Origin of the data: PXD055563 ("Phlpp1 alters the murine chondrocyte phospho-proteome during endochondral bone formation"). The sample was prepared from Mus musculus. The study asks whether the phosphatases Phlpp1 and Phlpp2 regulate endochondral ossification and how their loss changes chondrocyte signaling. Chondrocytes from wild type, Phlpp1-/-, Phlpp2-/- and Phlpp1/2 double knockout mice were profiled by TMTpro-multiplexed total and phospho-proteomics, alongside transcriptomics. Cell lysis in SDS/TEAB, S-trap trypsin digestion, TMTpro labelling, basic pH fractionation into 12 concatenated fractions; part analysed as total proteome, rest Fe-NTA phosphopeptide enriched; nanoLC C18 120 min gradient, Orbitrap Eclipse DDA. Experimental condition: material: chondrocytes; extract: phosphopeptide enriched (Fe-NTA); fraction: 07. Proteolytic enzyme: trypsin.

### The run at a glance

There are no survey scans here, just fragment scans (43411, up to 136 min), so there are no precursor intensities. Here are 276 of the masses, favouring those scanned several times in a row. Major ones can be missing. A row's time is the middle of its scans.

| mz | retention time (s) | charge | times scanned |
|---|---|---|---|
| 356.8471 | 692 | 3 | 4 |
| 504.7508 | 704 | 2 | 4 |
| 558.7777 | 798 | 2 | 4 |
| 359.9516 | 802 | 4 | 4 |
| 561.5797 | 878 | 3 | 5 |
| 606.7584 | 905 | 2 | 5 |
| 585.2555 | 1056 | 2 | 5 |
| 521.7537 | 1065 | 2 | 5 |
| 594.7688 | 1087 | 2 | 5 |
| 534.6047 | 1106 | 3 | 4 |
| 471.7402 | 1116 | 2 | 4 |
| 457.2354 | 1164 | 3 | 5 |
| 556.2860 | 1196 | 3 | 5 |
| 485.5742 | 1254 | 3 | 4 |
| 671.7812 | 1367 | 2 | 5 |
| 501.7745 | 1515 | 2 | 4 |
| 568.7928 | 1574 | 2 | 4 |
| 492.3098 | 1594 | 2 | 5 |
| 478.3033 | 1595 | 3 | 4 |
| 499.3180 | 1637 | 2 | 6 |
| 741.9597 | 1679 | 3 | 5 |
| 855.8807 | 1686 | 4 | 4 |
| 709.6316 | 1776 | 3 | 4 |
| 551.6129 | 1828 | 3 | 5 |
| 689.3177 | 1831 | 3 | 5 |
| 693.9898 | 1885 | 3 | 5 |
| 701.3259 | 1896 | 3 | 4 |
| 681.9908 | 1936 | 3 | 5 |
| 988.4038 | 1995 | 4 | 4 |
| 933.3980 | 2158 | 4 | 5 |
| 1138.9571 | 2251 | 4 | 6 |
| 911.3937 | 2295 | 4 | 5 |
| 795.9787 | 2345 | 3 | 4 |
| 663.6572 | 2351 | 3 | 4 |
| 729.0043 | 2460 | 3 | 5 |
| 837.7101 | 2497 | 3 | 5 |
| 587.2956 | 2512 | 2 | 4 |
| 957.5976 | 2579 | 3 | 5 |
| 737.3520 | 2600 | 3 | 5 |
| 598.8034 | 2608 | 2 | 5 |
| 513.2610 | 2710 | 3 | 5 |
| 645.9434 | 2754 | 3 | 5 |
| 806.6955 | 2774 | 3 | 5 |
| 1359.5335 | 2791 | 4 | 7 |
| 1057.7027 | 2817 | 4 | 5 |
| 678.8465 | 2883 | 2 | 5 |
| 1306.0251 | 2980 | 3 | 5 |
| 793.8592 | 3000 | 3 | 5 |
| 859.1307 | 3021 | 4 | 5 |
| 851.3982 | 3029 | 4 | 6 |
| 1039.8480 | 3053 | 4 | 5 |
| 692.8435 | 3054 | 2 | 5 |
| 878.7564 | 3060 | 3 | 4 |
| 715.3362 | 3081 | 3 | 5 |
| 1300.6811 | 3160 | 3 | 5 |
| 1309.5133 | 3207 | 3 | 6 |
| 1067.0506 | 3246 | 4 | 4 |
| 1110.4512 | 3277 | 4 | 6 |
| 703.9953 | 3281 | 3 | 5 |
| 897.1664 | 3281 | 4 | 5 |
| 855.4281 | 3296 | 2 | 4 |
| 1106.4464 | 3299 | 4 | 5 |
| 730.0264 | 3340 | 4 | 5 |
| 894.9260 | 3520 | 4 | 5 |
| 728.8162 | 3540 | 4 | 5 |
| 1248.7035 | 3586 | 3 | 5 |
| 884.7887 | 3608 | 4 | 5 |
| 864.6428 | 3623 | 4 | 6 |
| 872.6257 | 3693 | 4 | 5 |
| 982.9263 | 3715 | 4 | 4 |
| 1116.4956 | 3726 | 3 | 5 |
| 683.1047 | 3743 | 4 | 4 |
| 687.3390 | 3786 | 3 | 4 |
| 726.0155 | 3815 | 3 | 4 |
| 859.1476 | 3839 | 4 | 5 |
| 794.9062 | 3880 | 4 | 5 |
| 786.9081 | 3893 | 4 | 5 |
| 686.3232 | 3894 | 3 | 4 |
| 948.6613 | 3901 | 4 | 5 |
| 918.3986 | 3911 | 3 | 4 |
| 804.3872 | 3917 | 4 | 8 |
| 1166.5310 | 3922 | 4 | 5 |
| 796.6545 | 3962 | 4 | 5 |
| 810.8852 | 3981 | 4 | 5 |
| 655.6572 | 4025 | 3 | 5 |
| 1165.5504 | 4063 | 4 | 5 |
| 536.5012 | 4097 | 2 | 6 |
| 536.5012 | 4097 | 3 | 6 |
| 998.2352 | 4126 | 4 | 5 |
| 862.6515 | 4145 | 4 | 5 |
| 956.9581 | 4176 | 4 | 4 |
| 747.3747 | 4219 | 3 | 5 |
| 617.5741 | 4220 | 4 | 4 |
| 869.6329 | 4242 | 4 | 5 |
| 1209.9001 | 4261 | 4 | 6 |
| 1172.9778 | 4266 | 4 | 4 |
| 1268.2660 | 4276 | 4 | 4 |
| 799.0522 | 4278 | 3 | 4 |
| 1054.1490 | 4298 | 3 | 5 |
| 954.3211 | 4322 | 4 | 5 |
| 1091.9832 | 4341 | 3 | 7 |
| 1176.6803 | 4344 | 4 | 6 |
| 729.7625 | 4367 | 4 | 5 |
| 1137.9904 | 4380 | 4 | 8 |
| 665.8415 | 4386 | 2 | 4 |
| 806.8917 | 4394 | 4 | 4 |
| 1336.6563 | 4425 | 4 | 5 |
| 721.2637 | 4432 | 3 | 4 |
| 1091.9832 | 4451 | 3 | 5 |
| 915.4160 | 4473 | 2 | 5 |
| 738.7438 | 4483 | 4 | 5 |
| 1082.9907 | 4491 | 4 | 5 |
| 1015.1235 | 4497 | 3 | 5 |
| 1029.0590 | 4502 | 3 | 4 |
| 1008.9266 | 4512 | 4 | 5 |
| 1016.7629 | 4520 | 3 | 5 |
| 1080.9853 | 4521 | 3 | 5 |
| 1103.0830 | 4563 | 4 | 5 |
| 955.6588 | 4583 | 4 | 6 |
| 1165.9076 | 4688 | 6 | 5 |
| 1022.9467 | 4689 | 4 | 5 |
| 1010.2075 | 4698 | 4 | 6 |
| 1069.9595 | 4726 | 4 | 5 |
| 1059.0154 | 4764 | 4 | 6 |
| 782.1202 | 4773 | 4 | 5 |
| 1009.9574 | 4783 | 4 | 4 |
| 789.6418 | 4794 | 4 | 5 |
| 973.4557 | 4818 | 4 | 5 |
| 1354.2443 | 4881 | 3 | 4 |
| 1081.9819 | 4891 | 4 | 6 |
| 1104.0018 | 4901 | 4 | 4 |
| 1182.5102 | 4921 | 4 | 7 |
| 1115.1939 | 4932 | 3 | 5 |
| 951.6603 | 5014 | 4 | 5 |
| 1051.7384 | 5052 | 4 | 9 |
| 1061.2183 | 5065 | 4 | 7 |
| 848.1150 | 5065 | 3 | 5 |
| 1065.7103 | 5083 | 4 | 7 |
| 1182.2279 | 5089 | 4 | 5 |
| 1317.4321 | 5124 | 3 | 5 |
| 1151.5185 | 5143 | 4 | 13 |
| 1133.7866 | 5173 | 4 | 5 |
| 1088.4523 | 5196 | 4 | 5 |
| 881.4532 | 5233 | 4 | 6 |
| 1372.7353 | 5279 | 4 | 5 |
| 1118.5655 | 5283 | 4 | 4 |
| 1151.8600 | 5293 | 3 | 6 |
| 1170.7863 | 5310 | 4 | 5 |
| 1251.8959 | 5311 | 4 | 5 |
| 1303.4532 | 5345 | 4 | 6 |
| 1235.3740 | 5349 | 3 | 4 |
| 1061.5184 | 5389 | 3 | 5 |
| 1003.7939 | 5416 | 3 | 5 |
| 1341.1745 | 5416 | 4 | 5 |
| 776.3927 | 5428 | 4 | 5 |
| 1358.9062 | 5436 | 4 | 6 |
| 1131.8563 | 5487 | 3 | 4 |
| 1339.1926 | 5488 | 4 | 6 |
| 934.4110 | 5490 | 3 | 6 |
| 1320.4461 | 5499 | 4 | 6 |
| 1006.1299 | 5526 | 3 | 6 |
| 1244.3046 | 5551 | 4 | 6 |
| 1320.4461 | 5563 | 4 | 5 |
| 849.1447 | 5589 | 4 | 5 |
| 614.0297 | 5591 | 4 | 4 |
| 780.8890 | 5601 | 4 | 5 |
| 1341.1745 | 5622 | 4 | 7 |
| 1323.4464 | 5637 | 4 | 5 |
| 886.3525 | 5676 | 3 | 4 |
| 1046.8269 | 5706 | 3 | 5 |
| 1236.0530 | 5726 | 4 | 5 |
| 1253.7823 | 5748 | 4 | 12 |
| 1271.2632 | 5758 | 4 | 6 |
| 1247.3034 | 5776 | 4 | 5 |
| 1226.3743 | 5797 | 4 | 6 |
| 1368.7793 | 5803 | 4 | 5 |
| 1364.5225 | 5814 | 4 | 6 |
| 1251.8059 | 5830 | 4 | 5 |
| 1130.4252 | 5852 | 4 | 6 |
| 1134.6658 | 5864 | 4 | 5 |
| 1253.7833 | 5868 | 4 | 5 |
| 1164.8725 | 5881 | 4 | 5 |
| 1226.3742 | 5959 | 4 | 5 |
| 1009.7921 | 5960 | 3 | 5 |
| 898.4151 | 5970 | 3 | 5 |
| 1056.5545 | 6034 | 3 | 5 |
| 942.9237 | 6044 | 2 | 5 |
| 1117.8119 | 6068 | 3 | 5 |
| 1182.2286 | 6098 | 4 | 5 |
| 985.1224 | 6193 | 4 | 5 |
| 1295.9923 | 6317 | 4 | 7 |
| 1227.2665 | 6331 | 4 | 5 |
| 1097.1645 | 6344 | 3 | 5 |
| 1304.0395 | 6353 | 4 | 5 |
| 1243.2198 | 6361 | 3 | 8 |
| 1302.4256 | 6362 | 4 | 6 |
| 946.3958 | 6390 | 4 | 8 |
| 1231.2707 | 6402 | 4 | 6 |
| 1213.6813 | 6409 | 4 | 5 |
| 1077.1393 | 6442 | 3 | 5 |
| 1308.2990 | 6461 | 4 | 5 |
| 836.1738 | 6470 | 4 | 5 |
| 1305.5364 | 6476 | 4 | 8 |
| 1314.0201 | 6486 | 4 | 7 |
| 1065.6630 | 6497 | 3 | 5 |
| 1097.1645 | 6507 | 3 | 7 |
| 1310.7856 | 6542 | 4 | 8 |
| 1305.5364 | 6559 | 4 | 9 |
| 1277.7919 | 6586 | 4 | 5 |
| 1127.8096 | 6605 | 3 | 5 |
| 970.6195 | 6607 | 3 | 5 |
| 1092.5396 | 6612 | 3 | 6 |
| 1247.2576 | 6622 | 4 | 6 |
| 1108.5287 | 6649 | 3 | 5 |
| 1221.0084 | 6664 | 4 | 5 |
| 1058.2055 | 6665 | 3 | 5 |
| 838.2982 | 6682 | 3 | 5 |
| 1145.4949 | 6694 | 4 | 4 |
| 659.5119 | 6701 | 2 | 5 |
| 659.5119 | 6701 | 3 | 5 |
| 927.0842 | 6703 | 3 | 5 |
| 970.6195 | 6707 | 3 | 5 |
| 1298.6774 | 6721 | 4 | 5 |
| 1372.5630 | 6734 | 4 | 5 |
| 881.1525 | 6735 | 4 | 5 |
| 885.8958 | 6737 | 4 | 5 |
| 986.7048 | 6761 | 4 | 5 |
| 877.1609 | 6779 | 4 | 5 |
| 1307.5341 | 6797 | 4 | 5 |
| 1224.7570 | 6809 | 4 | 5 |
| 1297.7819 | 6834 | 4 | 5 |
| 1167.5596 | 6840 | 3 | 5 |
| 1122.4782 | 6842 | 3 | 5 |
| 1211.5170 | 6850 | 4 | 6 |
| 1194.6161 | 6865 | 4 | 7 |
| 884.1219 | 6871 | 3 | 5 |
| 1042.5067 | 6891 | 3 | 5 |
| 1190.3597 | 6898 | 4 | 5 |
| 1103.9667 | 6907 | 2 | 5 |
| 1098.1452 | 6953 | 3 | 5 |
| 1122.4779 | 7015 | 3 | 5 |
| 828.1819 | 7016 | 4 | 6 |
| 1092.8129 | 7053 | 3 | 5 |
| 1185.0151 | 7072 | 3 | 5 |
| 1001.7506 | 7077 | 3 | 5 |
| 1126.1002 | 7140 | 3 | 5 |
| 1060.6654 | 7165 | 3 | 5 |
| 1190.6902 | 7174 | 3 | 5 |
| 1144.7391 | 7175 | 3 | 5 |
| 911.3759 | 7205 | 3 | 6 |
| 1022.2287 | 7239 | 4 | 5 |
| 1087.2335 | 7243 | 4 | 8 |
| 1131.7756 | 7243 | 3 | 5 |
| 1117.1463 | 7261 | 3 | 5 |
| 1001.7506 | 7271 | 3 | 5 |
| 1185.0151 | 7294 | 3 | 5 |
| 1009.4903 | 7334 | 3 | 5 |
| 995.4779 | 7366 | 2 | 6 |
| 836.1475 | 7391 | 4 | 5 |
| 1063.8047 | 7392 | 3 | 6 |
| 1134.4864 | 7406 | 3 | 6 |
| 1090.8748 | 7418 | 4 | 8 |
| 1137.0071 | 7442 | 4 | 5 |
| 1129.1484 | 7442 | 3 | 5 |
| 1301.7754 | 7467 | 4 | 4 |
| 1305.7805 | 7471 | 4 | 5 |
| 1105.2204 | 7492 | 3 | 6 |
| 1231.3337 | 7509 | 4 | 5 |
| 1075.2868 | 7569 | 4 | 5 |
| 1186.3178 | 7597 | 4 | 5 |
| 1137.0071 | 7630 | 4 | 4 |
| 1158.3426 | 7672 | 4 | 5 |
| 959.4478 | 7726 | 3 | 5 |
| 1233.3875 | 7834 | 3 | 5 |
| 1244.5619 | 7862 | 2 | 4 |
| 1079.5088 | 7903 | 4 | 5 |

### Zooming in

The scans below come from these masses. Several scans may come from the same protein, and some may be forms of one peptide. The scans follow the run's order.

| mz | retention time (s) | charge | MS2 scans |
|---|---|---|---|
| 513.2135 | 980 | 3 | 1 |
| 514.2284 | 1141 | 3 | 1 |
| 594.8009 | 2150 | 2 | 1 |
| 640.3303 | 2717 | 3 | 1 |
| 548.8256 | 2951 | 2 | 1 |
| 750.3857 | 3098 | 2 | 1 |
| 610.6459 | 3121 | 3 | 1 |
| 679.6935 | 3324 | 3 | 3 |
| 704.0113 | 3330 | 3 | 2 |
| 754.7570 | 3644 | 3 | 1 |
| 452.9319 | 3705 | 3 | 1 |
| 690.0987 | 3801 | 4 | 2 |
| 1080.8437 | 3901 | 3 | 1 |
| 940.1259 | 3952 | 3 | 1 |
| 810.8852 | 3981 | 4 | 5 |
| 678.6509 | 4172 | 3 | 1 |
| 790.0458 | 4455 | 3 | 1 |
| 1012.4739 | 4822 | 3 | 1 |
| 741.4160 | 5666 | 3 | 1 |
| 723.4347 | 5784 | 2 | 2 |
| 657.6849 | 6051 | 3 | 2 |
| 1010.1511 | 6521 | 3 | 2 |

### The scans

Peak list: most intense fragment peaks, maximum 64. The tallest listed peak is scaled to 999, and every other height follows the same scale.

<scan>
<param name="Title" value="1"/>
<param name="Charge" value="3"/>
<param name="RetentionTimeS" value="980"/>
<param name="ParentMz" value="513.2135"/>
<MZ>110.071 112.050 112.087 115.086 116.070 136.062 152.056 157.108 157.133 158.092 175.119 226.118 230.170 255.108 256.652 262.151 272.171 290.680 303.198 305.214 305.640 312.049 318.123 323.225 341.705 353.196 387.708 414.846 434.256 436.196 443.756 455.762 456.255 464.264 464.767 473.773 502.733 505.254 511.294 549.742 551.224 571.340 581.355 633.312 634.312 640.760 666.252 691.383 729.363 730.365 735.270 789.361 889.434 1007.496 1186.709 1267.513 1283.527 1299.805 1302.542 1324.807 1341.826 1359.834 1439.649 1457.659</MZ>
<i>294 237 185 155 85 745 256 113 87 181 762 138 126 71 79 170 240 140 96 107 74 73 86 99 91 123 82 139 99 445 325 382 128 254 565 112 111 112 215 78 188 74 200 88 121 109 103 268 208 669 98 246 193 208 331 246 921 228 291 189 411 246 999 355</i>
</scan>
Call: (tmtpro)-ERDS(ph)DDTC(cam)R [very likely, 95%]
Source protein: Histone-lysine N-methyltransferase SETD2 (Setd2, E9Q5F9)
Assignments: 175.119 -> y1; 436.196 -> y3; 889.434 -> b5-H3PO4; 551.224 -> y4; 112.087 -> imm. R-NH3; 158.092 -> y1-NH3; 353.196 -> b3 2+; 157.108 -> y1-H2O; 502.733 -> b6-H3PO4 2+; 305.214 -> intact tag; 666.252 -> y5; 434.256 -> b1; 735.270 -> y6-H3PO4; 318.123 -> y2-NH3; 387.708 -> b4-H3PO4 2+

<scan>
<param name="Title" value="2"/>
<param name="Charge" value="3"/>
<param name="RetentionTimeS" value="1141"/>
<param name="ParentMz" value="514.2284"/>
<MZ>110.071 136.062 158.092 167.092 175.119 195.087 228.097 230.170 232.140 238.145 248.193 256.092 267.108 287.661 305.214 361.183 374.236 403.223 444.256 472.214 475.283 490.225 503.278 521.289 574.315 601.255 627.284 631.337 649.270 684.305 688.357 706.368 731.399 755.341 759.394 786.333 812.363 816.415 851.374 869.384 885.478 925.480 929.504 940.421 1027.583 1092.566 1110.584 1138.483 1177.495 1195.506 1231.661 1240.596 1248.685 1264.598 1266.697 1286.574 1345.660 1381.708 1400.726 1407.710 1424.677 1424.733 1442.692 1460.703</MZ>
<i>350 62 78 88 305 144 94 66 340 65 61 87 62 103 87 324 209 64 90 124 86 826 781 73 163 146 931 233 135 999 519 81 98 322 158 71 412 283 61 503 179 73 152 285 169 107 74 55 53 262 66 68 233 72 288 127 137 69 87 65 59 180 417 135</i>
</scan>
Call: (tmtpro)-S(ph)EAGGAGHEEGR [near certain, 99%]
Source protein: (E3-independent) E2 ubiquitin-conjugating enzyme UBE2O (Ube2o, Q6ZPJ3)
Assignments: 684.305 -> y6; 627.284 -> y5; 490.225 -> y4; 503.278 -> b2-H3PO4; 688.357 -> b5-H3PO4; 869.384 -> y9; 812.363 -> y8; 110.071 -> imm. H; 232.140 -> y2; 361.183 -> y3; 755.341 -> y7; 175.119 -> y1; 940.421 -> y10; 816.415 -> b7-H3PO4; 631.337 -> b4-H3PO4; 574.315 -> b3-H3PO4; 759.394 -> b6-H3PO4; 601.255 -> b2; 195.087 -> int. GH; 472.214 -> b1; 167.092 -> int. GH-CO; 305.214 -> intact tag; 158.092 -> y1-NH3; 786.333 -> b5; 267.108 -> int. HE; 851.374 -> y9-H2O

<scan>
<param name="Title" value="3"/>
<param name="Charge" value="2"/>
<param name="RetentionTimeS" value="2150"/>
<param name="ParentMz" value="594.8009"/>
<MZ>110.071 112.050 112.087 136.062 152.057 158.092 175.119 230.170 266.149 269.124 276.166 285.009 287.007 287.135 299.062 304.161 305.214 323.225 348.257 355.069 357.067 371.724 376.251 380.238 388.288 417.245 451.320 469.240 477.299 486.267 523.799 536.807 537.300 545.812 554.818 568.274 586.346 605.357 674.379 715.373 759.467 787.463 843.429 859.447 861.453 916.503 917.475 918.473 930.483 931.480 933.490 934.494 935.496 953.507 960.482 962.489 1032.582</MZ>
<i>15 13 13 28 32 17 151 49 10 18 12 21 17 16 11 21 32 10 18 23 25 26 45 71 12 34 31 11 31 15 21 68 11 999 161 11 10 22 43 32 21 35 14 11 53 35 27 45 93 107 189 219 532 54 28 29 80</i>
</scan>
Call: (tmtpro)-ATQS(ph)IER [near certain, 99%]
Source protein: Vesicle transport through interaction with t-SNAREs homolog 1B (Vti1b, O88384)
Assignments: 545.812 -> precursor-H3PO4 2+; 175.119 -> y1; 376.251 -> b1; 674.379 -> b4-H3PO4; 787.463 -> b5-H3PO4; 916.503 -> b6-H3PO4; 417.245 -> y3; 715.373 -> y6-H3PO4; 305.214 -> intact tag; 477.299 -> b2; 605.357 -> b3; 304.161 -> y2; 348.257 -> a1; 158.092 -> y1-NH3; 287.135 -> y2-NH3; 486.267 -> y4-H3PO4; 112.087 -> imm. R-NH3

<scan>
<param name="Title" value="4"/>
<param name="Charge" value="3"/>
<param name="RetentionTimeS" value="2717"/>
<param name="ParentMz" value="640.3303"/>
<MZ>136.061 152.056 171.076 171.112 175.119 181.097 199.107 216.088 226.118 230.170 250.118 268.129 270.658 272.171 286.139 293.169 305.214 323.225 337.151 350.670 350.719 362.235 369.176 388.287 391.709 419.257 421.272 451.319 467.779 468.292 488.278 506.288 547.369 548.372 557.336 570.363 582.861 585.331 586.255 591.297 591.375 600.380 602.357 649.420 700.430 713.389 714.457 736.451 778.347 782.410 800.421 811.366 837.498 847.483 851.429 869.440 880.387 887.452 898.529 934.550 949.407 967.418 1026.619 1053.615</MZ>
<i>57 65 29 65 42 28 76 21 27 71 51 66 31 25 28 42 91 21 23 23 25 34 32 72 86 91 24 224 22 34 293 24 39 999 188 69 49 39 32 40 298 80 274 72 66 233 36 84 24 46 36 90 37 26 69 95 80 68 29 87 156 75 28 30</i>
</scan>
Call: (tmtpro)-NS(ph)PQSSPTSTPK(tmtpro) [near certain, 99%]
Source protein: Influenza virus NS1A-binding protein homolog (Ivns1abp, Q920Q8)
Assignments: 548.372 -> y2; 488.278 -> b2-H3PO4; 713.389 -> b4-H3PO4; 451.319 -> y1; 419.257 -> b1; 305.214 -> intact tag; 811.366 -> b4; 934.550 -> y6; 736.451 -> y4; 880.387 -> b5-H2O; 199.107 -> int. PT; 967.418 -> b6-H2O; 649.420 -> y3; 887.452 -> b6-H3PO4; 268.129 -> int. SPT-H2O; 171.112 -> int. PT-CO; 585.331 -> b3-H3PO4; 837.498 -> y5; 800.421 -> b5-H3PO4; 586.255 -> b2; 286.139 -> int. SPT; 181.097 -> int. PT-H2O; 226.118 -> int. PQ; 467.779 -> y6 2+

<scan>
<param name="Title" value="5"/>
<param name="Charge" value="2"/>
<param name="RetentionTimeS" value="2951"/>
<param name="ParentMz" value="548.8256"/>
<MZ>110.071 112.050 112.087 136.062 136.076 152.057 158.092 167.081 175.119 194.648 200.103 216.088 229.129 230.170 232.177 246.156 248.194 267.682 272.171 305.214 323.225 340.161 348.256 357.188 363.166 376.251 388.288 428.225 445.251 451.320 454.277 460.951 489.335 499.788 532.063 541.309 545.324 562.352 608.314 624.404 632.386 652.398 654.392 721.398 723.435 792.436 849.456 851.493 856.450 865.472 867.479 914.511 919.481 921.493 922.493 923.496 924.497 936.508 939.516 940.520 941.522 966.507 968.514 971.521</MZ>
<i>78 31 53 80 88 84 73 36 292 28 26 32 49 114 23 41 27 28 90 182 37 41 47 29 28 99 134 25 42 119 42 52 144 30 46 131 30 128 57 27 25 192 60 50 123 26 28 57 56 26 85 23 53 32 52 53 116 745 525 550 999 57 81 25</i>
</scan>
Call: (tmtpro)-ALSAFGAR [long shot, 35%]
Source protein: Unconventional myosin-XV (Myo15a, Q9QZZ4), if the peptide is right
Assignments: 175.119 -> y1; 305.214 -> intact tag; 489.335 -> b2; 376.251 -> b1; 158.092 -> y1-NH3; 851.493 -> b6; 608.314 -> y6; 112.087 -> imm. R-NH3; 721.398 -> y7; 229.129 -> y2-NH3; 348.256 -> a1; 246.156 -> y2

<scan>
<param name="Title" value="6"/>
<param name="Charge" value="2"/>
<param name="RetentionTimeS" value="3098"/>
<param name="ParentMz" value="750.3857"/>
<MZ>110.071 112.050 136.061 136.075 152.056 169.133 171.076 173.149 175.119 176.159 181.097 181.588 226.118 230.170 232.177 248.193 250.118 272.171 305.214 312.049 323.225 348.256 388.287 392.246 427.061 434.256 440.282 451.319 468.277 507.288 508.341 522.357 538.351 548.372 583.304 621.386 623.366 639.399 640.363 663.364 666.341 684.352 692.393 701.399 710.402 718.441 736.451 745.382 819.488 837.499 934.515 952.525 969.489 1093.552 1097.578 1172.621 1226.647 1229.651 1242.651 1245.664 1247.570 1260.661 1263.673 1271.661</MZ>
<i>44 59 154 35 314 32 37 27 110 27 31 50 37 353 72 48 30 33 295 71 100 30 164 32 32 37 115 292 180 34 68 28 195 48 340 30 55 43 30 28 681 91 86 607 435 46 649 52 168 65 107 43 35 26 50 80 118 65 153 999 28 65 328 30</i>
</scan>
Call: (tmtpro)-YDT(ph)PTSK(tmtpro) [near certain, 99%]
Source protein: Histone-lysine N-methyltransferase SETD2 (Setd2, E9Q5F9)
Assignments: 666.341 -> b3-H3PO4; 736.451 -> y4; 701.399 -> precursor-H3PO4 2+; 583.304 -> b2; 305.214 -> intact tag; 451.319 -> y1; 538.351 -> y2; 468.277 -> b1; 819.488 -> y5-H3PO4; 440.282 -> a1; 934.515 -> y6-H3PO4; 718.441 -> y4-H2O; 639.399 -> y3; 136.075 -> imm. Y; 621.386 -> y3-H2O

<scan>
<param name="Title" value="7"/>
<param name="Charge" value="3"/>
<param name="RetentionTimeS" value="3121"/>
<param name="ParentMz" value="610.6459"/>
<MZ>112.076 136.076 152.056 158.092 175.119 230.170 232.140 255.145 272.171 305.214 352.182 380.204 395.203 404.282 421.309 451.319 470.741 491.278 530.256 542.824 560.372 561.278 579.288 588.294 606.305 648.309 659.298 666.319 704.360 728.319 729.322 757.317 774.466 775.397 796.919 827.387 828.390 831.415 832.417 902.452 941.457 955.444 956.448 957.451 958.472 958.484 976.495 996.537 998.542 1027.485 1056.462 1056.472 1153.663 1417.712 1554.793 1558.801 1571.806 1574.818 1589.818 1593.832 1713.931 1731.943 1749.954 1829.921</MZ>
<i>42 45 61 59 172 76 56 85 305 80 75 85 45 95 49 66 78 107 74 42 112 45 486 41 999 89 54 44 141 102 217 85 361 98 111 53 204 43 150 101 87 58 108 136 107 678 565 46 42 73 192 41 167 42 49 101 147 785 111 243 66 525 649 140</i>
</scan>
Call: (tmtpro)-DPEQGPAPQAC(cam)SLR [long shot, 25%] / (tmtpro)-EDGHMVTARQEPR [long shot, 15%]
Different peptides fit this precursor.
Source protein: Unconventional myosin-XV (Myo15a, Q9QZZ4), if the peptide is right
Assignments (first sequence): 606.305 -> y5; 175.119 -> y1; 1829.921 -> precursor; 902.452 -> y8; 648.309 -> y12-H2O 2+; 305.214 -> intact tag; 158.092 -> y1-NH3; 831.415 -> b5; 588.294 -> y5-H2O

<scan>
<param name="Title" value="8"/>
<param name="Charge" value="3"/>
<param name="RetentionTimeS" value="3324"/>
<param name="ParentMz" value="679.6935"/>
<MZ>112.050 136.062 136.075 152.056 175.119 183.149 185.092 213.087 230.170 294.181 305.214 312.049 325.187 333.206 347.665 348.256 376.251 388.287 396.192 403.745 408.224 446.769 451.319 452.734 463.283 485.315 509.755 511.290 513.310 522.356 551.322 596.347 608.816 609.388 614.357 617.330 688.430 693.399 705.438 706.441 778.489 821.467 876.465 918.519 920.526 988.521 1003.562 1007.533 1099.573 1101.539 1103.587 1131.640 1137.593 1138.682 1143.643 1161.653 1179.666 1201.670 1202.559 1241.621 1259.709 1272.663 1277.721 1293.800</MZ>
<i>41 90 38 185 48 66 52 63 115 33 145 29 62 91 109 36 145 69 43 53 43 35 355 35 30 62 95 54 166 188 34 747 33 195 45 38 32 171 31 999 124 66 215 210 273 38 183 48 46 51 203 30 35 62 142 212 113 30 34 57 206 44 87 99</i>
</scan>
Call: (tmtpro)-AHT(ph)PLNTPDPSAK(tmtpro) [near certain, 99%]
Source protein: Histone-lysine N-methyltransferase SETD2 (Setd2, E9Q5F9)
Assignments: 706.441 -> y4; 596.347 -> b3-H3PO4; 451.319 -> y1; 920.526 -> b6-H3PO4; 918.519 -> y6; 609.388 -> y3; 522.356 -> y2; 693.399 -> b4-H3PO4; 513.310 -> b2; 376.251 -> b1; 305.214 -> intact tag; 347.665 -> b3 2+; 509.755 -> b6 2+; 821.467 -> y5; 213.087 -> int. PD; 485.315 -> a2; 325.187 -> int. PLN; 511.290 -> b7-H3PO4 2+; 403.745 -> b5-H3PO4 2+; 185.092 -> int. PS; 1101.539 -> b7-H2O; 396.192 -> b4 2+; 617.330 -> b9-H3PO4 2+; 348.256 -> a1; 452.734 -> b5 2+; 688.430 -> y4-H2O

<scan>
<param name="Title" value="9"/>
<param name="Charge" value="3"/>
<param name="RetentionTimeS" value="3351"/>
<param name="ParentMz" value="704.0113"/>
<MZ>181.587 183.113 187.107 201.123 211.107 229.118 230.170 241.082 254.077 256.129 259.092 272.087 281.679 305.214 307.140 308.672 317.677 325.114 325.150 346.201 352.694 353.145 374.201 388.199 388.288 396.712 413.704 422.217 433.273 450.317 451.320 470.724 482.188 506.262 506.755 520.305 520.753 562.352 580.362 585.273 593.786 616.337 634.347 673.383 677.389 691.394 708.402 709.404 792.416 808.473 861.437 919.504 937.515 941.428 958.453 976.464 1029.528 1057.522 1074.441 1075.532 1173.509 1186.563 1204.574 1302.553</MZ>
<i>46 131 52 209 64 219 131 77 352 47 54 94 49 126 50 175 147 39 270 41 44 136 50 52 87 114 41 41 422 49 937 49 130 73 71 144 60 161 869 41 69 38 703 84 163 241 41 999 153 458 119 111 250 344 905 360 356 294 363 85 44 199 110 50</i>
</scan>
Call: (tmtpro)-QSNASS(ph)DVEVEEK(tmtpro) [very likely, 95%]
Source protein: PC4 and SFRS1-interacting protein (Psip1, Q99JF8)
Assignments: 709.404 -> y3; 451.320 -> y1; 580.362 -> y2; 634.347 -> b3; 808.473 -> y4; 433.273 -> b1; 1074.441 -> b7; 976.464 -> b7-H3PO4; 937.515 -> y5; 691.394 -> y3-H2O; 229.118 -> int. VE; 201.123 -> int. VE-CO; 562.352 -> y2-H2O; 792.416 -> b5; 520.305 -> b2; 305.214 -> intact tag; 861.437 -> b6-H3PO4; 919.504 -> y5-H2O; 1204.574 -> b9-H3PO4; 1075.532 -> b8-H3PO4; 241.082 -> int. EE-H2O; 211.107 -> int. VE-H2O; 259.092 -> int. EE; 1302.553 -> b9; 281.679 -> y2-H2O 2+; 1173.509 -> b8; 346.201 -> y3-H2O 2+; 616.337 -> b3-H2O

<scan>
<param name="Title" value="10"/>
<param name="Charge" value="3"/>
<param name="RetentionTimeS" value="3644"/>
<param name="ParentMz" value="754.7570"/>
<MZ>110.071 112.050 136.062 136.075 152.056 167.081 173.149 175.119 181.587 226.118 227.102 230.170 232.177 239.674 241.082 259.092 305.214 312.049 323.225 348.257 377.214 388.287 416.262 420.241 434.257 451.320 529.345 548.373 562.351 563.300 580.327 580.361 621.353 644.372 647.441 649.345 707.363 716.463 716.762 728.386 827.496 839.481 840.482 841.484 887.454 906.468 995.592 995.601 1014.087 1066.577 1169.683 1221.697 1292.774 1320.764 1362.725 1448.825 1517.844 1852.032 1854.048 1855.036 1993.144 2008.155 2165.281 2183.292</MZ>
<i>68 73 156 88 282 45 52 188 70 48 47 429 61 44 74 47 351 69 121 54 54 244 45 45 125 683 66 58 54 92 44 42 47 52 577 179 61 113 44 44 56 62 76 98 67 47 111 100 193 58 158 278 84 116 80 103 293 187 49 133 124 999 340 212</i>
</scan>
Call: (tmtpro)-EEK(tmtpro)PEVQS(ph)PVK(tmtpro) [near certain, 99%]
Source protein: (E3-independent) E2 ubiquitin-conjugating enzyme UBE2O (Ube2o, Q6ZPJ3)
Assignments: 451.320 -> y1; 647.441 -> y3; 305.214 -> intact tag; 1517.844 -> b8-H3PO4; 1221.697 -> b5; 1169.683 -> y8-H3PO4; 434.257 -> b1; 1320.764 -> b6; 716.463 -> y4-H3PO4; 1448.825 -> b7; 995.601 -> b3; 841.484 -> y9-H2O 2+; 563.300 -> b2; 1292.774 -> a6; 906.468 -> b10 2+

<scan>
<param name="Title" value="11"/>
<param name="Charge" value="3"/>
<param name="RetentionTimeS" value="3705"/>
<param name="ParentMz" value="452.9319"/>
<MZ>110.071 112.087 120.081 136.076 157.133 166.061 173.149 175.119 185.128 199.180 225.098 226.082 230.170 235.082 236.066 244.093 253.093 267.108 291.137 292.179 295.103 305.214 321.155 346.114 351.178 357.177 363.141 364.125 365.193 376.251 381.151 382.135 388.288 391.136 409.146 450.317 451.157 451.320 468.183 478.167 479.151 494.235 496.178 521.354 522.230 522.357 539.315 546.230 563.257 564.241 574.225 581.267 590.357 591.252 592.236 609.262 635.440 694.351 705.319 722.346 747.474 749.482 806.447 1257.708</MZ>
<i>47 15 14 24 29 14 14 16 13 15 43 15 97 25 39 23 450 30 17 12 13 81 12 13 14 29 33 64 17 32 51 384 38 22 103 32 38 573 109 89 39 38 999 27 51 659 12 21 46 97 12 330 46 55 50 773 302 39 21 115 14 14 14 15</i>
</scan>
Call: DHENIIIAK(tmtpro) [near certain, 99%]
Source protein: Protein disulfide-isomerase (P4hb, P09103)
Assignments: 496.178 -> b4; 609.262 -> b5; 522.357 -> y2; 451.320 -> y1; 253.093 -> b2; 382.135 -> b3; 581.267 -> a5; 635.440 -> y3; 722.346 -> b6; 468.183 -> a4; 478.167 -> b4-H2O; 305.214 -> intact tag; 364.125 -> b3-H2O; 591.252 -> b5-H2O; 381.151 -> int. HEN; 592.236 -> b5-NH3; 110.071 -> imm. H; 225.098 -> a2; 479.151 -> b4-NH3; 694.351 -> a6; 494.235 -> int. HENI; 363.141 -> int. HEN-H2O; 267.108 -> int. HE; 157.133 -> int. IA-CO; 357.177 -> int. ENI; 235.082 -> b2-H2O; 244.093 -> int. EN; 705.319 -> b6-NH3; 226.082 -> int. EN-H2O; 185.128 -> int. IA

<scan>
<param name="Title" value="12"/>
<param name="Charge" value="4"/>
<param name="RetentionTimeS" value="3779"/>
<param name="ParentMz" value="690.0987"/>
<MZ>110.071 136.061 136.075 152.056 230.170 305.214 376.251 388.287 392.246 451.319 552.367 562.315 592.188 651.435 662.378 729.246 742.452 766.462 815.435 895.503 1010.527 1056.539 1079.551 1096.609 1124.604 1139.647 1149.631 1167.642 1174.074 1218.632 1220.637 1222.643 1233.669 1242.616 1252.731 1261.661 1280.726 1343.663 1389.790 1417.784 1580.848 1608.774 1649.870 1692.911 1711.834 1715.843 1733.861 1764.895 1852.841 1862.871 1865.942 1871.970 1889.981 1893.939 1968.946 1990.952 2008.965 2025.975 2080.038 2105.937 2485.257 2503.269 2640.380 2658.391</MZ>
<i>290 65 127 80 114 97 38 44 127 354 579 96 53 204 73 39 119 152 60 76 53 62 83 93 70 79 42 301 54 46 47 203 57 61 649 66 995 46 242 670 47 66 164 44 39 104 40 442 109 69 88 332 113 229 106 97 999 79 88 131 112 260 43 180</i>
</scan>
Call: (tmtpro)-SPPRPSPGSLHYS(ph)DEDVTK(tmtpro) [near certain, 99%]
Source protein: Protein sidekick-2 (Sdk2, Q6V4S5)
Assignments: 2008.965 -> b16-H3PO4; 1280.726 -> b10; 1417.784 -> b11; 1252.731 -> a10; 552.367 -> y2; 1764.895 -> b14-H3PO4; 451.319 -> y1; 1167.642 -> b9; 110.071 -> imm. H; 1389.790 -> a11; 1893.939 -> b15-H3PO4; 651.435 -> y3; 1649.870 -> b13-H3PO4; 766.462 -> y4; 392.246 -> b1; 136.075 -> imm. Y; 742.452 -> b4; 305.214 -> intact tag; 1079.551 -> y7-H3PO4; 1139.647 -> a9; 895.503 -> y5; 1862.871 -> b14; 1242.616 -> y8-H3PO4; 1010.527 -> y6; 1580.848 -> b12; 1149.631 -> b9-H2O; 1733.861 -> y13-H3PO4

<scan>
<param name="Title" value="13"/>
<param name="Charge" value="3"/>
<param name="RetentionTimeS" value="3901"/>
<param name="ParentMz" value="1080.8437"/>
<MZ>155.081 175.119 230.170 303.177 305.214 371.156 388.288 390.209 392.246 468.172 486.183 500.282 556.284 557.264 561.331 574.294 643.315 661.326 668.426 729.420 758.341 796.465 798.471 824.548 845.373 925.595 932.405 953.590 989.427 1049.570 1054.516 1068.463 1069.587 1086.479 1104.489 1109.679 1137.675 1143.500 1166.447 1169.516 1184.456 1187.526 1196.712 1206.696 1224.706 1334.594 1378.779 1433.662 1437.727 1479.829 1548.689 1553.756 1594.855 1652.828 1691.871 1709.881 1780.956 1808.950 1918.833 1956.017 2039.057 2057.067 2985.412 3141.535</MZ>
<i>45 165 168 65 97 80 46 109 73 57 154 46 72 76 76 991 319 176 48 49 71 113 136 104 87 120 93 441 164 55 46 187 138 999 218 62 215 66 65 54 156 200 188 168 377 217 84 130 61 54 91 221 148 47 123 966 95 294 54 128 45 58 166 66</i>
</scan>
Call: (tmtpro)-SK(tmtpro)EPSSPGTDDVFTPGSSDS(ph)PSSQR [very likely, 85%] / (tmtpro)-SK(tmtpro)EPSSPGTDDVFTPGSS(ph)DSPSSQR [long shot, 10%]
Positional isomers that this scan does not fully resolve.
Source protein: Sodium/hydrogen exchanger 1 (Slc9a1, Q61165)
Assignments (first sequence): 1086.479 -> y11-H3PO4; 574.294 -> y5; 1709.881 -> b11; 953.590 -> b3; 1224.706 -> b6; 643.315 -> y6-H3PO4; 1808.950 -> b12; 1334.594 -> y13-H3PO4; 1137.675 -> b5; 1187.526 -> y12-H3PO4; 1196.712 -> a6; 1206.696 -> b6-H2O; 175.119 -> y1; 989.427 -> y10-H3PO4; 1184.456 -> y11; 486.183 -> int. PGTDD; 1594.855 -> b10; 1433.662 -> y14-H3PO4; 1956.017 -> b13; 1691.871 -> b11-H2O; 925.595 -> a3; 390.209 -> y3; 824.548 -> b2; 305.214 -> intact tag; 1780.956 -> a12; 932.405 -> y9-H3PO4; 1548.689 -> y15-H3PO4; 845.373 -> y8-H3PO4; 1378.779 -> b8; 371.156 -> int. PGTD; 557.264 -> y5-NH3; 392.246 -> b1; 556.284 -> y5-H2O; 758.341 -> y7-H3PO4; 303.177 -> y2; 1166.447 -> y11-H2O; 1109.679 -> a5; 2057.067 -> b14; 1479.829 -> b9; 1918.833 -> y19-H3PO4; 155.081 -> int. PG; 2039.057 -> b14-H2O

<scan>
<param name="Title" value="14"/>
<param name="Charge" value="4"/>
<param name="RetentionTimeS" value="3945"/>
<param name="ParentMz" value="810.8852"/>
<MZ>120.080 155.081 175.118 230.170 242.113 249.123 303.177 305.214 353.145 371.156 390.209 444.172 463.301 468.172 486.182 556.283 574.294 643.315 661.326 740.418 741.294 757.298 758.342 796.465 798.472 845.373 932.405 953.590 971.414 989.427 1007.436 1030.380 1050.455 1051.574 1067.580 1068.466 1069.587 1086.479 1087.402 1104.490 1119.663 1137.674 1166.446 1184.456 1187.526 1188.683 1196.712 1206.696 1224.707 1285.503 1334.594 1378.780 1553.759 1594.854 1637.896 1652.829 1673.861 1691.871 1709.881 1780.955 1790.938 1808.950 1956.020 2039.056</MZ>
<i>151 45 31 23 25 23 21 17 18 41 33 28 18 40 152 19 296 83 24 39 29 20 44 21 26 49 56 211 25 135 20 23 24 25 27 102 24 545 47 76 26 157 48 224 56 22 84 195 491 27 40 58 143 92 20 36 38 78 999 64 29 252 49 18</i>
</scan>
The same neutral mass as scan 13, at another charge. The peaks in common include that scan's b11, b12, b13, y1, y2, y3, y5 and y11.
Call: (tmtpro)-SK(tmtpro)EPSSPGTDDVFTPGSSDS(ph)PSSQR [near certain, 98%]
Source protein: Sodium/hydrogen exchanger 1 (Slc9a1, Q61165)
Assignments: 1709.881 -> b11; 1086.479 -> y11-H3PO4; 1224.707 -> b6; 574.294 -> y5; 1808.950 -> b12; 1184.456 -> y11; 953.590 -> b3; 1206.696 -> b6-H2O; 1137.674 -> b5; 486.182 -> int. PGTDD; 120.080 -> imm. F; 989.427 -> y10-H3PO4; 1594.854 -> b10; 1196.712 -> a6; 643.315 -> y6-H3PO4; 1691.871 -> b11-H2O; 1780.955 -> a12; 1378.780 -> b8; 932.405 -> y9-H3PO4; 1187.526 -> y12-H3PO4; 845.373 -> y8-H3PO4; 1956.020 -> b13; 1166.446 -> y11-H2O; 1087.402 -> y10; 155.081 -> int. PG; 758.342 -> y7-H3PO4; 371.156 -> int. PGTD; 1334.594 -> y13-H3PO4; 740.418 -> b9 2+; 390.209 -> y3; 175.118 -> y1; 1790.938 -> b12-H2O; 741.294 -> y6; 444.172 -> int. PGSSD; 1285.503 -> y12; 1119.663 -> b5-H2O; 242.113 -> int. SPG; 249.123 -> int. FT; 1030.380 -> y9; 303.177 -> y2; 556.283 -> y5-H2O; 2039.056 -> b14-H2O; 305.214 -> intact tag

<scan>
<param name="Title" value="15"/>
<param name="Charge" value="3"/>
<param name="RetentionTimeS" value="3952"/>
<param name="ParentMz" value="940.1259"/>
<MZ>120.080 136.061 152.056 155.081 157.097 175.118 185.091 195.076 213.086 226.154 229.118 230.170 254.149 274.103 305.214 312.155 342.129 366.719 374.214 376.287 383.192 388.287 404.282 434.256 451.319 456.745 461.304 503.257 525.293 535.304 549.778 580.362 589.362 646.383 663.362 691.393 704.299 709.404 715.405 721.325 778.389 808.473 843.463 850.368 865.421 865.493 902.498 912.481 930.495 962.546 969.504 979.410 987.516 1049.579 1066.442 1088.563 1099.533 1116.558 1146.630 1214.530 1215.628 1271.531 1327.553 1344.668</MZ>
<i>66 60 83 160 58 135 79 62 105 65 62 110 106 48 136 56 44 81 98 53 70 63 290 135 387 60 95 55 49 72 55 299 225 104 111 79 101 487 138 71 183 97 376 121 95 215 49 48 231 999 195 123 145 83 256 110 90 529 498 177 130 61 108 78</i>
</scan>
Call: (tmtpro)-VGQGS(ph)QSGEVETEPSPGVEEK(tmtpro) [very likely, 85%] / (tmtpro)-VGQGSQS(ph)GEVETEPSPGVEEK(tmtpro) [long shot, 15%]
Positional isomers that this scan does not fully resolve.
Source protein: Centrosome-associated protein CEP250 (Cep250, Q60952)
Assignments (first sequence): 962.546 -> y6; 1116.558 -> b9-H3PO4; 1146.630 -> y8; 709.404 -> y3; 451.319 -> y1; 843.463 -> b6-H3PO4; 580.362 -> y2; 404.282 -> b1; 930.495 -> b7-H3PO4; 589.362 -> b3; 865.493 -> y5; 1214.530 -> b9; 155.081 -> int. PG; 987.516 -> b8-H3PO4; 715.405 -> b5-H3PO4; 305.214 -> intact tag; 1215.628 -> b10-H3PO4; 254.149 -> int. PGV; 646.383 -> b4; 808.473 -> y4; 461.304 -> b2; 1049.579 -> y7; 691.393 -> y3-H2O; 185.091 -> int. PS; 1344.668 -> b11-H3PO4; 383.192 -> int. PGVE; 229.118 -> int. EV; 157.097 -> int. GV; 376.287 -> a1; 525.293 -> y7 2+; 274.103 -> int. SGE

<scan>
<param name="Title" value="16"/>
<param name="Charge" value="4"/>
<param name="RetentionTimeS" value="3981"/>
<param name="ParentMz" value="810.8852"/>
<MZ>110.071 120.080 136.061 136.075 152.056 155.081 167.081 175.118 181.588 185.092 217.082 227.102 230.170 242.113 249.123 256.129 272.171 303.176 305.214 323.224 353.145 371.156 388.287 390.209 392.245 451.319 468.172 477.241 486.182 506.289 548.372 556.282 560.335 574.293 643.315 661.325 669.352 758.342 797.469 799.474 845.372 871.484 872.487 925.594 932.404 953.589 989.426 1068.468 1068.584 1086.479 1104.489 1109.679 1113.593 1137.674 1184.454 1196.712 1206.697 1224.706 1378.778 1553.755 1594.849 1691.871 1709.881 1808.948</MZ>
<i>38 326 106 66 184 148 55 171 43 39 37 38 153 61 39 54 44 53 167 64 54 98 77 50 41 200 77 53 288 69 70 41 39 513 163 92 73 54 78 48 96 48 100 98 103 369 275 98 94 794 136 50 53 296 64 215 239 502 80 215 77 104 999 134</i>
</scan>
The same precursor as scan 14. Shared peaks include scan 14's b10, b11, b12, y1, y2, y3, y5 and y11.
Call: (tmtpro)-SK(tmtpro)EPSSPGTDDVFTPGSSDS(ph)PSSQR [very likely, 90%] / (tmtpro)-SK(tmtpro)EPSSPGTDDVFTPGSS(ph)DSPSSQR [long shot, 5%]
Positional isomers that this scan does not fully resolve.
Source protein: Sodium/hydrogen exchanger 1 (Slc9a1, Q61165)
Assignments (first sequence): 1709.881 -> b11; 1086.479 -> y11-H3PO4; 574.293 -> y5; 1224.706 -> b6; 953.589 -> b3; 120.080 -> imm. F; 1137.674 -> b5; 486.182 -> int. PGTDD; 989.426 -> y10-H3PO4; 1206.697 -> b6-H2O; 1196.712 -> a6; 175.118 -> y1; 305.214 -> intact tag; 643.315 -> y6-H3PO4; 155.081 -> int. PG; 1808.948 -> b12; 1691.871 -> b11-H2O; 932.404 -> y9-H3PO4; 925.594 -> a3; 371.156 -> int. PGTD; 845.372 -> y8-H3PO4; 1378.778 -> b8; 1594.849 -> b10; 1184.454 -> y11; 242.113 -> int. SPG; 167.081 -> int. PS-H2O; 256.129 -> int. PGT; 758.342 -> y7-H3PO4; 477.241 -> y4; 303.176 -> y2; 390.209 -> y3; 1109.679 -> a5; 392.245 -> b1; 556.282 -> y5-H2O; 185.092 -> int. PS; 249.123 -> int. FT; 560.335 -> b5-H2O 2+; 227.102 -> int. EP; 217.082 -> int. TD

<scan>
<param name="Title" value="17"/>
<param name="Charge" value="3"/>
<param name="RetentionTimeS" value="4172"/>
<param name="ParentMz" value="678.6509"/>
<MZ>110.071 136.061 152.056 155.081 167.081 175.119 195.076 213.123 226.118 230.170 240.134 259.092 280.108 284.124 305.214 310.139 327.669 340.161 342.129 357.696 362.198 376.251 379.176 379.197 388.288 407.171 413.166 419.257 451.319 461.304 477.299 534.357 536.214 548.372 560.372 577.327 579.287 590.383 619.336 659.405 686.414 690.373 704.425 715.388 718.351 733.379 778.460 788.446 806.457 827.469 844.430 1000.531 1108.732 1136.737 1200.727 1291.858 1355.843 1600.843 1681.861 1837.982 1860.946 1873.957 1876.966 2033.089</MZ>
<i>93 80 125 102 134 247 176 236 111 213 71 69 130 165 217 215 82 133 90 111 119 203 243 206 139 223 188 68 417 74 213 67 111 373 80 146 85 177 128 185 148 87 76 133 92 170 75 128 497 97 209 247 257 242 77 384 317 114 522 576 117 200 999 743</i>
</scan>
Call: (tmtpro)-NEAGGLSLS(ph)PS(ph)PERR [likely, 70%] / (tmtpro)-NEAGGLS(ph)LSPS(ph)PERR [long shot, 20%]
Positional isomers that this scan does not fully resolve.
Source protein: Scavenger receptor class F member 2 (Scarf2, P59222)
Assignments (first sequence): 175.119 -> y1; 305.214 -> intact tag; 733.379 -> b5; 619.336 -> b3; 362.198 -> y6-H3PO4 2+; 419.257 -> b1

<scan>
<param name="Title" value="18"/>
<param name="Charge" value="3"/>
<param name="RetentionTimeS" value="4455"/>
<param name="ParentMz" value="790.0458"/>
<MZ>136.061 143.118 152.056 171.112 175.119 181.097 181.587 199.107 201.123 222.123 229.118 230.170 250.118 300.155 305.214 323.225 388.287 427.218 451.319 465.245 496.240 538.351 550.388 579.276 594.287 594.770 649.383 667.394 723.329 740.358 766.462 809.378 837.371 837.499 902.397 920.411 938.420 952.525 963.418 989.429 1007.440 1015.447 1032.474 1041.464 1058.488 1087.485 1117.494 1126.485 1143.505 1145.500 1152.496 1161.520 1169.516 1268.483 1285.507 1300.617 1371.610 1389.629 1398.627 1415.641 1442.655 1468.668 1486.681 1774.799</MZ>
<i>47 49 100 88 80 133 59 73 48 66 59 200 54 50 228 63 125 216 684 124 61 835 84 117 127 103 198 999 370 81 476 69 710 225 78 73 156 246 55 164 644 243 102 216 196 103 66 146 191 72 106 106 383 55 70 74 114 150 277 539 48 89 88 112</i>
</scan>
Call: (tmtpro)-C(cam)EENTS(ph)PTLDAVESK(tmtpro) [near certain, 98%]
Source protein: Histone-lysine N-methyltransferase SETD2 (Setd2, E9Q5F9)
Assignments: 667.394 -> y3; 538.351 -> y2; 837.371 -> b4; 451.319 -> y1; 1007.440 -> b6-H3PO4; 766.462 -> y4; 723.329 -> b3; 952.525 -> y6; 305.214 -> intact tag; 837.499 -> y5; 427.218 -> int. PTLD; 649.383 -> y3-H2O; 938.420 -> b5; 181.097 -> int. PT-H2O; 594.287 -> b2; 465.245 -> b1; 171.112 -> int. AV; 199.107 -> int. PT; 920.411 -> b5-H2O; 1285.507 -> b8-H2O; 809.378 -> a4; 229.118 -> int. LD; 300.155 -> int. LDA; 143.118 -> int. AV-CO; 201.123 -> int. LD-CO

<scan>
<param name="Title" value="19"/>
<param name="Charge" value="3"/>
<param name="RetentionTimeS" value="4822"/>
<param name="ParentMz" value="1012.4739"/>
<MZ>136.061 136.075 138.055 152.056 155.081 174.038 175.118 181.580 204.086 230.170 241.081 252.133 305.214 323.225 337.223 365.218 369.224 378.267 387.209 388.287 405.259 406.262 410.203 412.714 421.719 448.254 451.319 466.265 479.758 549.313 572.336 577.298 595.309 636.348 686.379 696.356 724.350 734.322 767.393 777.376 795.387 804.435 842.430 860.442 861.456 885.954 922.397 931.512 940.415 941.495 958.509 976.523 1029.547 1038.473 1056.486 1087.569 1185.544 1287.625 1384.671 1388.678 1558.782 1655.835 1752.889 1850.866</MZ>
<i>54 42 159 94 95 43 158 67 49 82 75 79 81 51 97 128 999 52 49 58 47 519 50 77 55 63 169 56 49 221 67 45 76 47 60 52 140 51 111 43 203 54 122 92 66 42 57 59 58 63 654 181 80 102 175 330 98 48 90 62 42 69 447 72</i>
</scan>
Call: (tmtpro)-TPS(ph)NSSVQPPGLTEEAPGPASPT(ph)PPR [likely, 65%] / (tmtpro)-TPSNS(ph)SVQPPGLTEEAPGPASPT(ph)PPR [long shot, 25%]
Positional isomers that this scan does not fully resolve.
Source protein: Scavenger receptor class F member 2 (Scarf2, P59222)
Assignments (first sequence): 369.224 -> y3; 958.509 -> y10-H3PO4; 406.262 -> b1; 1752.889 -> y18-H3PO4; 1087.569 -> b8-H3PO4; 549.313 -> y5-H3PO4; 1056.486 -> y10; 175.118 -> y1; 365.218 -> int. PPGL; 1038.473 -> y10-H2O; 1185.544 -> b8; 155.081 -> int. PG; 860.442 -> b6-H3PO4; 305.214 -> intact tag; 1029.547 -> y11-H3PO4; 252.133 -> int. PPG; 595.309 -> int. PPGLTE; 1850.866 -> y18; 1655.835 -> y17-H3PO4; 572.336 -> b3-H3PO4; 861.456 -> y9-H3PO4; 1388.678 -> y14-H3PO4; 686.379 -> b4-H3PO4; 940.415 -> b6-H2O; 466.265 -> int. PPGLT; 804.435 -> y8-H3PO4; 378.267 -> a1; 734.322 -> y6; 410.203 -> int. PGPAS; 479.758 -> y10-H3PO4 2+; 1287.625 -> y13-H3PO4; 636.348 -> y6-H3PO4; 1558.782 -> y16-H3PO4

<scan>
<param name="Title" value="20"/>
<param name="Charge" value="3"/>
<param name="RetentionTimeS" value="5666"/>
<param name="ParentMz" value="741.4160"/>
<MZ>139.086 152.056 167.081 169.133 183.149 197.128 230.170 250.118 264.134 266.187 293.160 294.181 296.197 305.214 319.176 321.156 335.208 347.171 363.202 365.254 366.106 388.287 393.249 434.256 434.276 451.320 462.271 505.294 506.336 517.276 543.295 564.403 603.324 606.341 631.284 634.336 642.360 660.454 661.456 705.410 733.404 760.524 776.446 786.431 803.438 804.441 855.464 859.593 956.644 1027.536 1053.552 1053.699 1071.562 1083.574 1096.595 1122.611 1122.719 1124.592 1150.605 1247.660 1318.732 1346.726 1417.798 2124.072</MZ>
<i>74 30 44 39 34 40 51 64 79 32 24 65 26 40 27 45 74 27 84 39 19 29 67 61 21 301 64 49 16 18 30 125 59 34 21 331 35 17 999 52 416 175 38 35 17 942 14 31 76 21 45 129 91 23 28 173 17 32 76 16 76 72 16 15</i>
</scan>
Call: (tmtpro)-EAEVAPTS(ph)PPVVPLK(tmtpro) [very likely, 90%] / (tmtpro)-EAEVAPT(ph)SPPVVPLK(tmtpro) [long shot, 10%]
Positional isomers that this scan does not fully resolve.
Source protein: KAT8 regulatory NSL complex subunit 1 (Kansl1, Q80TG1)
Assignments (first sequence): 661.456 -> y3; 804.441 -> b5; 733.404 -> b4; 634.336 -> b3; 451.320 -> y1; 760.524 -> y4; 1053.699 -> y7; 564.403 -> y2; 1071.562 -> b8-H3PO4; 956.644 -> y6; 393.249 -> int. PPVV; 294.181 -> int. PPV; 434.256 -> b1; 705.410 -> a4; 505.294 -> b2; 197.128 -> int. PV; 305.214 -> intact tag; 169.133 -> int. PV-CO; 776.446 -> a5; 786.431 -> b5-H2O; 606.341 -> a3; 859.593 -> y5; 296.197 -> int. PVV; 366.106 -> int. PTS(ph); 1122.719 -> y8-H3PO4; 506.336 -> int. PVVPL

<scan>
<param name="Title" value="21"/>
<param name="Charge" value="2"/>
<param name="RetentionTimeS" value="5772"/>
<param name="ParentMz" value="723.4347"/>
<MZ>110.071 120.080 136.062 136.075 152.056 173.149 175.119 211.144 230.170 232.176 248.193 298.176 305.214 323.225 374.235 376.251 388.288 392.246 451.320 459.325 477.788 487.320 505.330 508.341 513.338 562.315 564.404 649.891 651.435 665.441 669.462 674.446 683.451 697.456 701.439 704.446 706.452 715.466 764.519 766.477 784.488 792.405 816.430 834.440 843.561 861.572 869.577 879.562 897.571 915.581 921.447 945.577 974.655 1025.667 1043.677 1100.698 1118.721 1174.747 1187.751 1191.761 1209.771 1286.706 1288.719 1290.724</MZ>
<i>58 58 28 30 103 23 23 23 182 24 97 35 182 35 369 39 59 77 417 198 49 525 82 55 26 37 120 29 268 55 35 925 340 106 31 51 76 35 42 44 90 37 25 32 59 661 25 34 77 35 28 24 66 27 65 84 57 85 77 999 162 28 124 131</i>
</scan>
Call: (tmtpro)-S(ph)IPLSIK(tmtpro) [near certain, 99%]
Source protein: (E3-independent) E2 ubiquitin-conjugating enzyme UBE2O (Ube2o, Q6ZPJ3)
Assignments: 674.446 -> precursor-H3PO4 2+; 861.572 -> y5; 487.320 -> b2-H3PO4; 451.320 -> y1; 651.435 -> y3; 305.214 -> intact tag; 564.404 -> y2; 697.456 -> b4-H3PO4; 784.488 -> b5-H3PO4; 897.571 -> b6-H3PO4; 974.655 -> y6; 843.561 -> y5-H2O; 764.519 -> y4; 298.176 -> int. PLS; 211.144 -> int. IP

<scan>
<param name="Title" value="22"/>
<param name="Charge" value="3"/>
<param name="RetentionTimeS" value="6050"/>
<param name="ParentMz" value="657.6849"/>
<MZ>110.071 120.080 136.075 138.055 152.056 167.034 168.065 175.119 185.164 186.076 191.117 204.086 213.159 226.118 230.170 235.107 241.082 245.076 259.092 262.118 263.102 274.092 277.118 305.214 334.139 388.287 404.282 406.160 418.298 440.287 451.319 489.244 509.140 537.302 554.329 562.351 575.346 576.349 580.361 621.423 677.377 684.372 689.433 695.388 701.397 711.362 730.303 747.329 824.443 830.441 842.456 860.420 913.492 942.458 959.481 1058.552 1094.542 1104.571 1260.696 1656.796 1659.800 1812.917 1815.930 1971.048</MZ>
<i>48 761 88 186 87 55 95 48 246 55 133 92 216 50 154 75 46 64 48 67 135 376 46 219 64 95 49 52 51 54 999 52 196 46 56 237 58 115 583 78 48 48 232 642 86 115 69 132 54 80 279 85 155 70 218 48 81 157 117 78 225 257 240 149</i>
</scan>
Call: VLVGANFEEVAFDEK(tmtpro) [near certain, 99%]
Source protein: Protein disulfide-isomerase (P4hb, P09103)
Assignments: 451.319 -> y1; 120.080 -> imm. F; 695.388 -> y3; 580.361 -> y2; 842.456 -> y4; 185.164 -> a2; 562.351 -> y2-H2O; 305.214 -> intact tag; 959.481 -> b9; 213.159 -> b2; 913.492 -> y5; 1971.048 -> precursor; 263.102 -> int. FD; 701.397 -> b7; 830.441 -> b8; 235.107 -> int. FD-CO; 942.458 -> b9-NH3; 262.118 -> int. NF; 334.139 -> int. AFD; 245.076 -> int. DE; 554.329 -> b6; 824.443 -> y4-H2O; 440.287 -> b5; 406.160 -> int. FEE; 684.372 -> b7-NH3; 677.377 -> y3-H2O; 1058.552 -> b10; 259.092 -> int. EE; 241.082 -> int. EE-H2O; 277.118 -> int. FE; 537.302 -> b6-NH3

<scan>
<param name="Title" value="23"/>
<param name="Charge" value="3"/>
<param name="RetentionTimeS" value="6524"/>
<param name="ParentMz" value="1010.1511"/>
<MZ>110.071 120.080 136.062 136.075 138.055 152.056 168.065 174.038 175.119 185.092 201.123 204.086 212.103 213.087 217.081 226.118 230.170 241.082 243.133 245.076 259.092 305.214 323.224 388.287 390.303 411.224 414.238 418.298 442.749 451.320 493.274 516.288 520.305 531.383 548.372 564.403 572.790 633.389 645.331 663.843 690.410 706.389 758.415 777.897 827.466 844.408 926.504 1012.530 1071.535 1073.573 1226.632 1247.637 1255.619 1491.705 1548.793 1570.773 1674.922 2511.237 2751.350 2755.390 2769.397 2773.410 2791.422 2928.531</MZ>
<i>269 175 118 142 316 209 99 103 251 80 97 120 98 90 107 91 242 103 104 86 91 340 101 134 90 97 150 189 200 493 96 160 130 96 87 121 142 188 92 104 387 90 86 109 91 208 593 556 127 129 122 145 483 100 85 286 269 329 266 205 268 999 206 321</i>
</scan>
Call: (tmtpro)-SGALGHGEMLS(ph)LDESSFPALELNNR [near certain, 99%]
Source protein: Protein sidekick-2 (Sdk2, Q6V4S5)
Assignments: 926.504 -> y8; 690.410 -> b5; 305.214 -> intact tag; 110.071 -> imm. H; 175.119 -> y1; 442.749 -> b7 2+; 633.389 -> b4; 120.080 -> imm. F; 516.288 -> y4; 414.238 -> b6 2+; 1247.637 -> y11; 572.790 -> b9 2+; 520.305 -> b3; 1073.573 -> y9; 777.897 -> b13-H3PO4 2+; 663.843 -> b11-H3PO4 2+; 1491.705 -> y13; 411.224 -> int. PALE; 645.331 -> y5; 827.466 -> b6; 758.415 -> y6

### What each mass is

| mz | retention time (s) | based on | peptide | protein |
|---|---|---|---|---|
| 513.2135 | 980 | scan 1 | (tmtpro)-ERDS(ph)DDTC(cam)R | Setd2 |
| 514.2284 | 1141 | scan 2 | (tmtpro)-S(ph)EAGGAGHEEGR | Ube2o |
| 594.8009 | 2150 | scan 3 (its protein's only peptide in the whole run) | (tmtpro)-ATQS(ph)IER | Vti1b (rests on one peptide) |
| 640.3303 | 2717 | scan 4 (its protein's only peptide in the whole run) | (tmtpro)-NS(ph)PQSSPTSTPK(tmtpro) | Ivns1abp (rests on one peptide) |
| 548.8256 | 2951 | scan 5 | (tmtpro)-ALSAFGAR (only a guess) | Myo15a, if the peptide is right |
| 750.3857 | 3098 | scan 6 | (tmtpro)-YDT(ph)PTSK(tmtpro) | Setd2 |
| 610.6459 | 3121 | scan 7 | (tmtpro)-DPEQGPAPQAC(cam)SLR (only a guess) | Myo15a, if the peptide is right |
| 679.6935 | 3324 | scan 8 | (tmtpro)-AHT(ph)PLNTPDPSAK(tmtpro) | Setd2 |
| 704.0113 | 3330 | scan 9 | (tmtpro)-QSNASS(ph)DVEVEEK(tmtpro) | Psip1 |
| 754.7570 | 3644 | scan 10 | (tmtpro)-EEK(tmtpro)PEVQS(ph)PVK(tmtpro) | Ube2o |
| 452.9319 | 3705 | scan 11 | DHENIIIAK(tmtpro) | P4hb |
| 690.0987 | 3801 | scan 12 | (tmtpro)-SPPRPSPGSLHYS(ph)DEDVTK(tmtpro) | Sdk2 |
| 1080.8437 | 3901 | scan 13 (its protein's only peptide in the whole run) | (tmtpro)-SK(tmtpro)EPSSPGTDDVFTPGSSDS(ph)PSSQR (site uncertain) | Slc9a1 (rests on one peptide) |
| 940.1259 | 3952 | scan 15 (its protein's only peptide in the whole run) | (tmtpro)-VGQGS(ph)QSGEVETEPSPGVEEK(tmtpro) (site uncertain) | Cep250 (rests on one peptide) |
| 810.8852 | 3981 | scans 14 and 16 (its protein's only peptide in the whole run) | (tmtpro)-SK(tmtpro)EPSSPGTDDVFTPGSSDS(ph)PSSQR | Slc9a1 (rests on one peptide) |
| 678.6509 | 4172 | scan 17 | (tmtpro)-NEAGGLSLS(ph)PS(ph)PERR (site uncertain) | Scarf2 |
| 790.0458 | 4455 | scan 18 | (tmtpro)-C(cam)EENTS(ph)PTLDAVESK(tmtpro) | Setd2 |
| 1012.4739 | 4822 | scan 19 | (tmtpro)-TPS(ph)NSSVQPPGLTEEAPGPASPT(ph)PPR (site uncertain) | Scarf2 |
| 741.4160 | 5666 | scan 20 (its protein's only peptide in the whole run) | (tmtpro)-EAEVAPTS(ph)PPVVPLK(tmtpro) (site uncertain) | Kansl1 (rests on one peptide) |
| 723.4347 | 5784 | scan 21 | (tmtpro)-S(ph)IPLSIK(tmtpro) | Ube2o |
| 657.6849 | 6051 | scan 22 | VLVGANFEEVAFDEK(tmtpro) | P4hb |
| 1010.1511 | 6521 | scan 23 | (tmtpro)-SGALGHGEMLS(ph)LDESSFPALELNNR | Sdk2 |

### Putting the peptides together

- Scans 1, 6, 8 and 18: 4 peptides of Histone-lysine N-methyltransferase SETD2 (Setd2, E9Q5F9). These scans cover residues 728-736, 885-899, 1825-1837 and 2072-2078 of its 2537 residues.
- Scans 2, 10 and 21: 3 peptides of (E3-independent) E2 ubiquitin-conjugating enzyme UBE2O (Ube2o, Q6ZPJ3). These scans cover residues 97-108, 510-516 and 886-896 of its 1288 residues.
- Scans 11 and 22: 2 peptides of Protein disulfide-isomerase (P4hb, P09103). These scans cover residues 373-387 and 418-426 of its 509 residues.
- Scans 12 and 23: 2 peptides of Protein sidekick-2 (Sdk2, Q6V4S5). These scans cover residues 1976-2000 and 2018-2036 of its 2176 residues.
- Scans 17 and 19: 2 peptides of Scavenger receptor class F member 2 (Scarf2, P59222). These scans cover residues 630-644 and 690-715 of its 833 residues.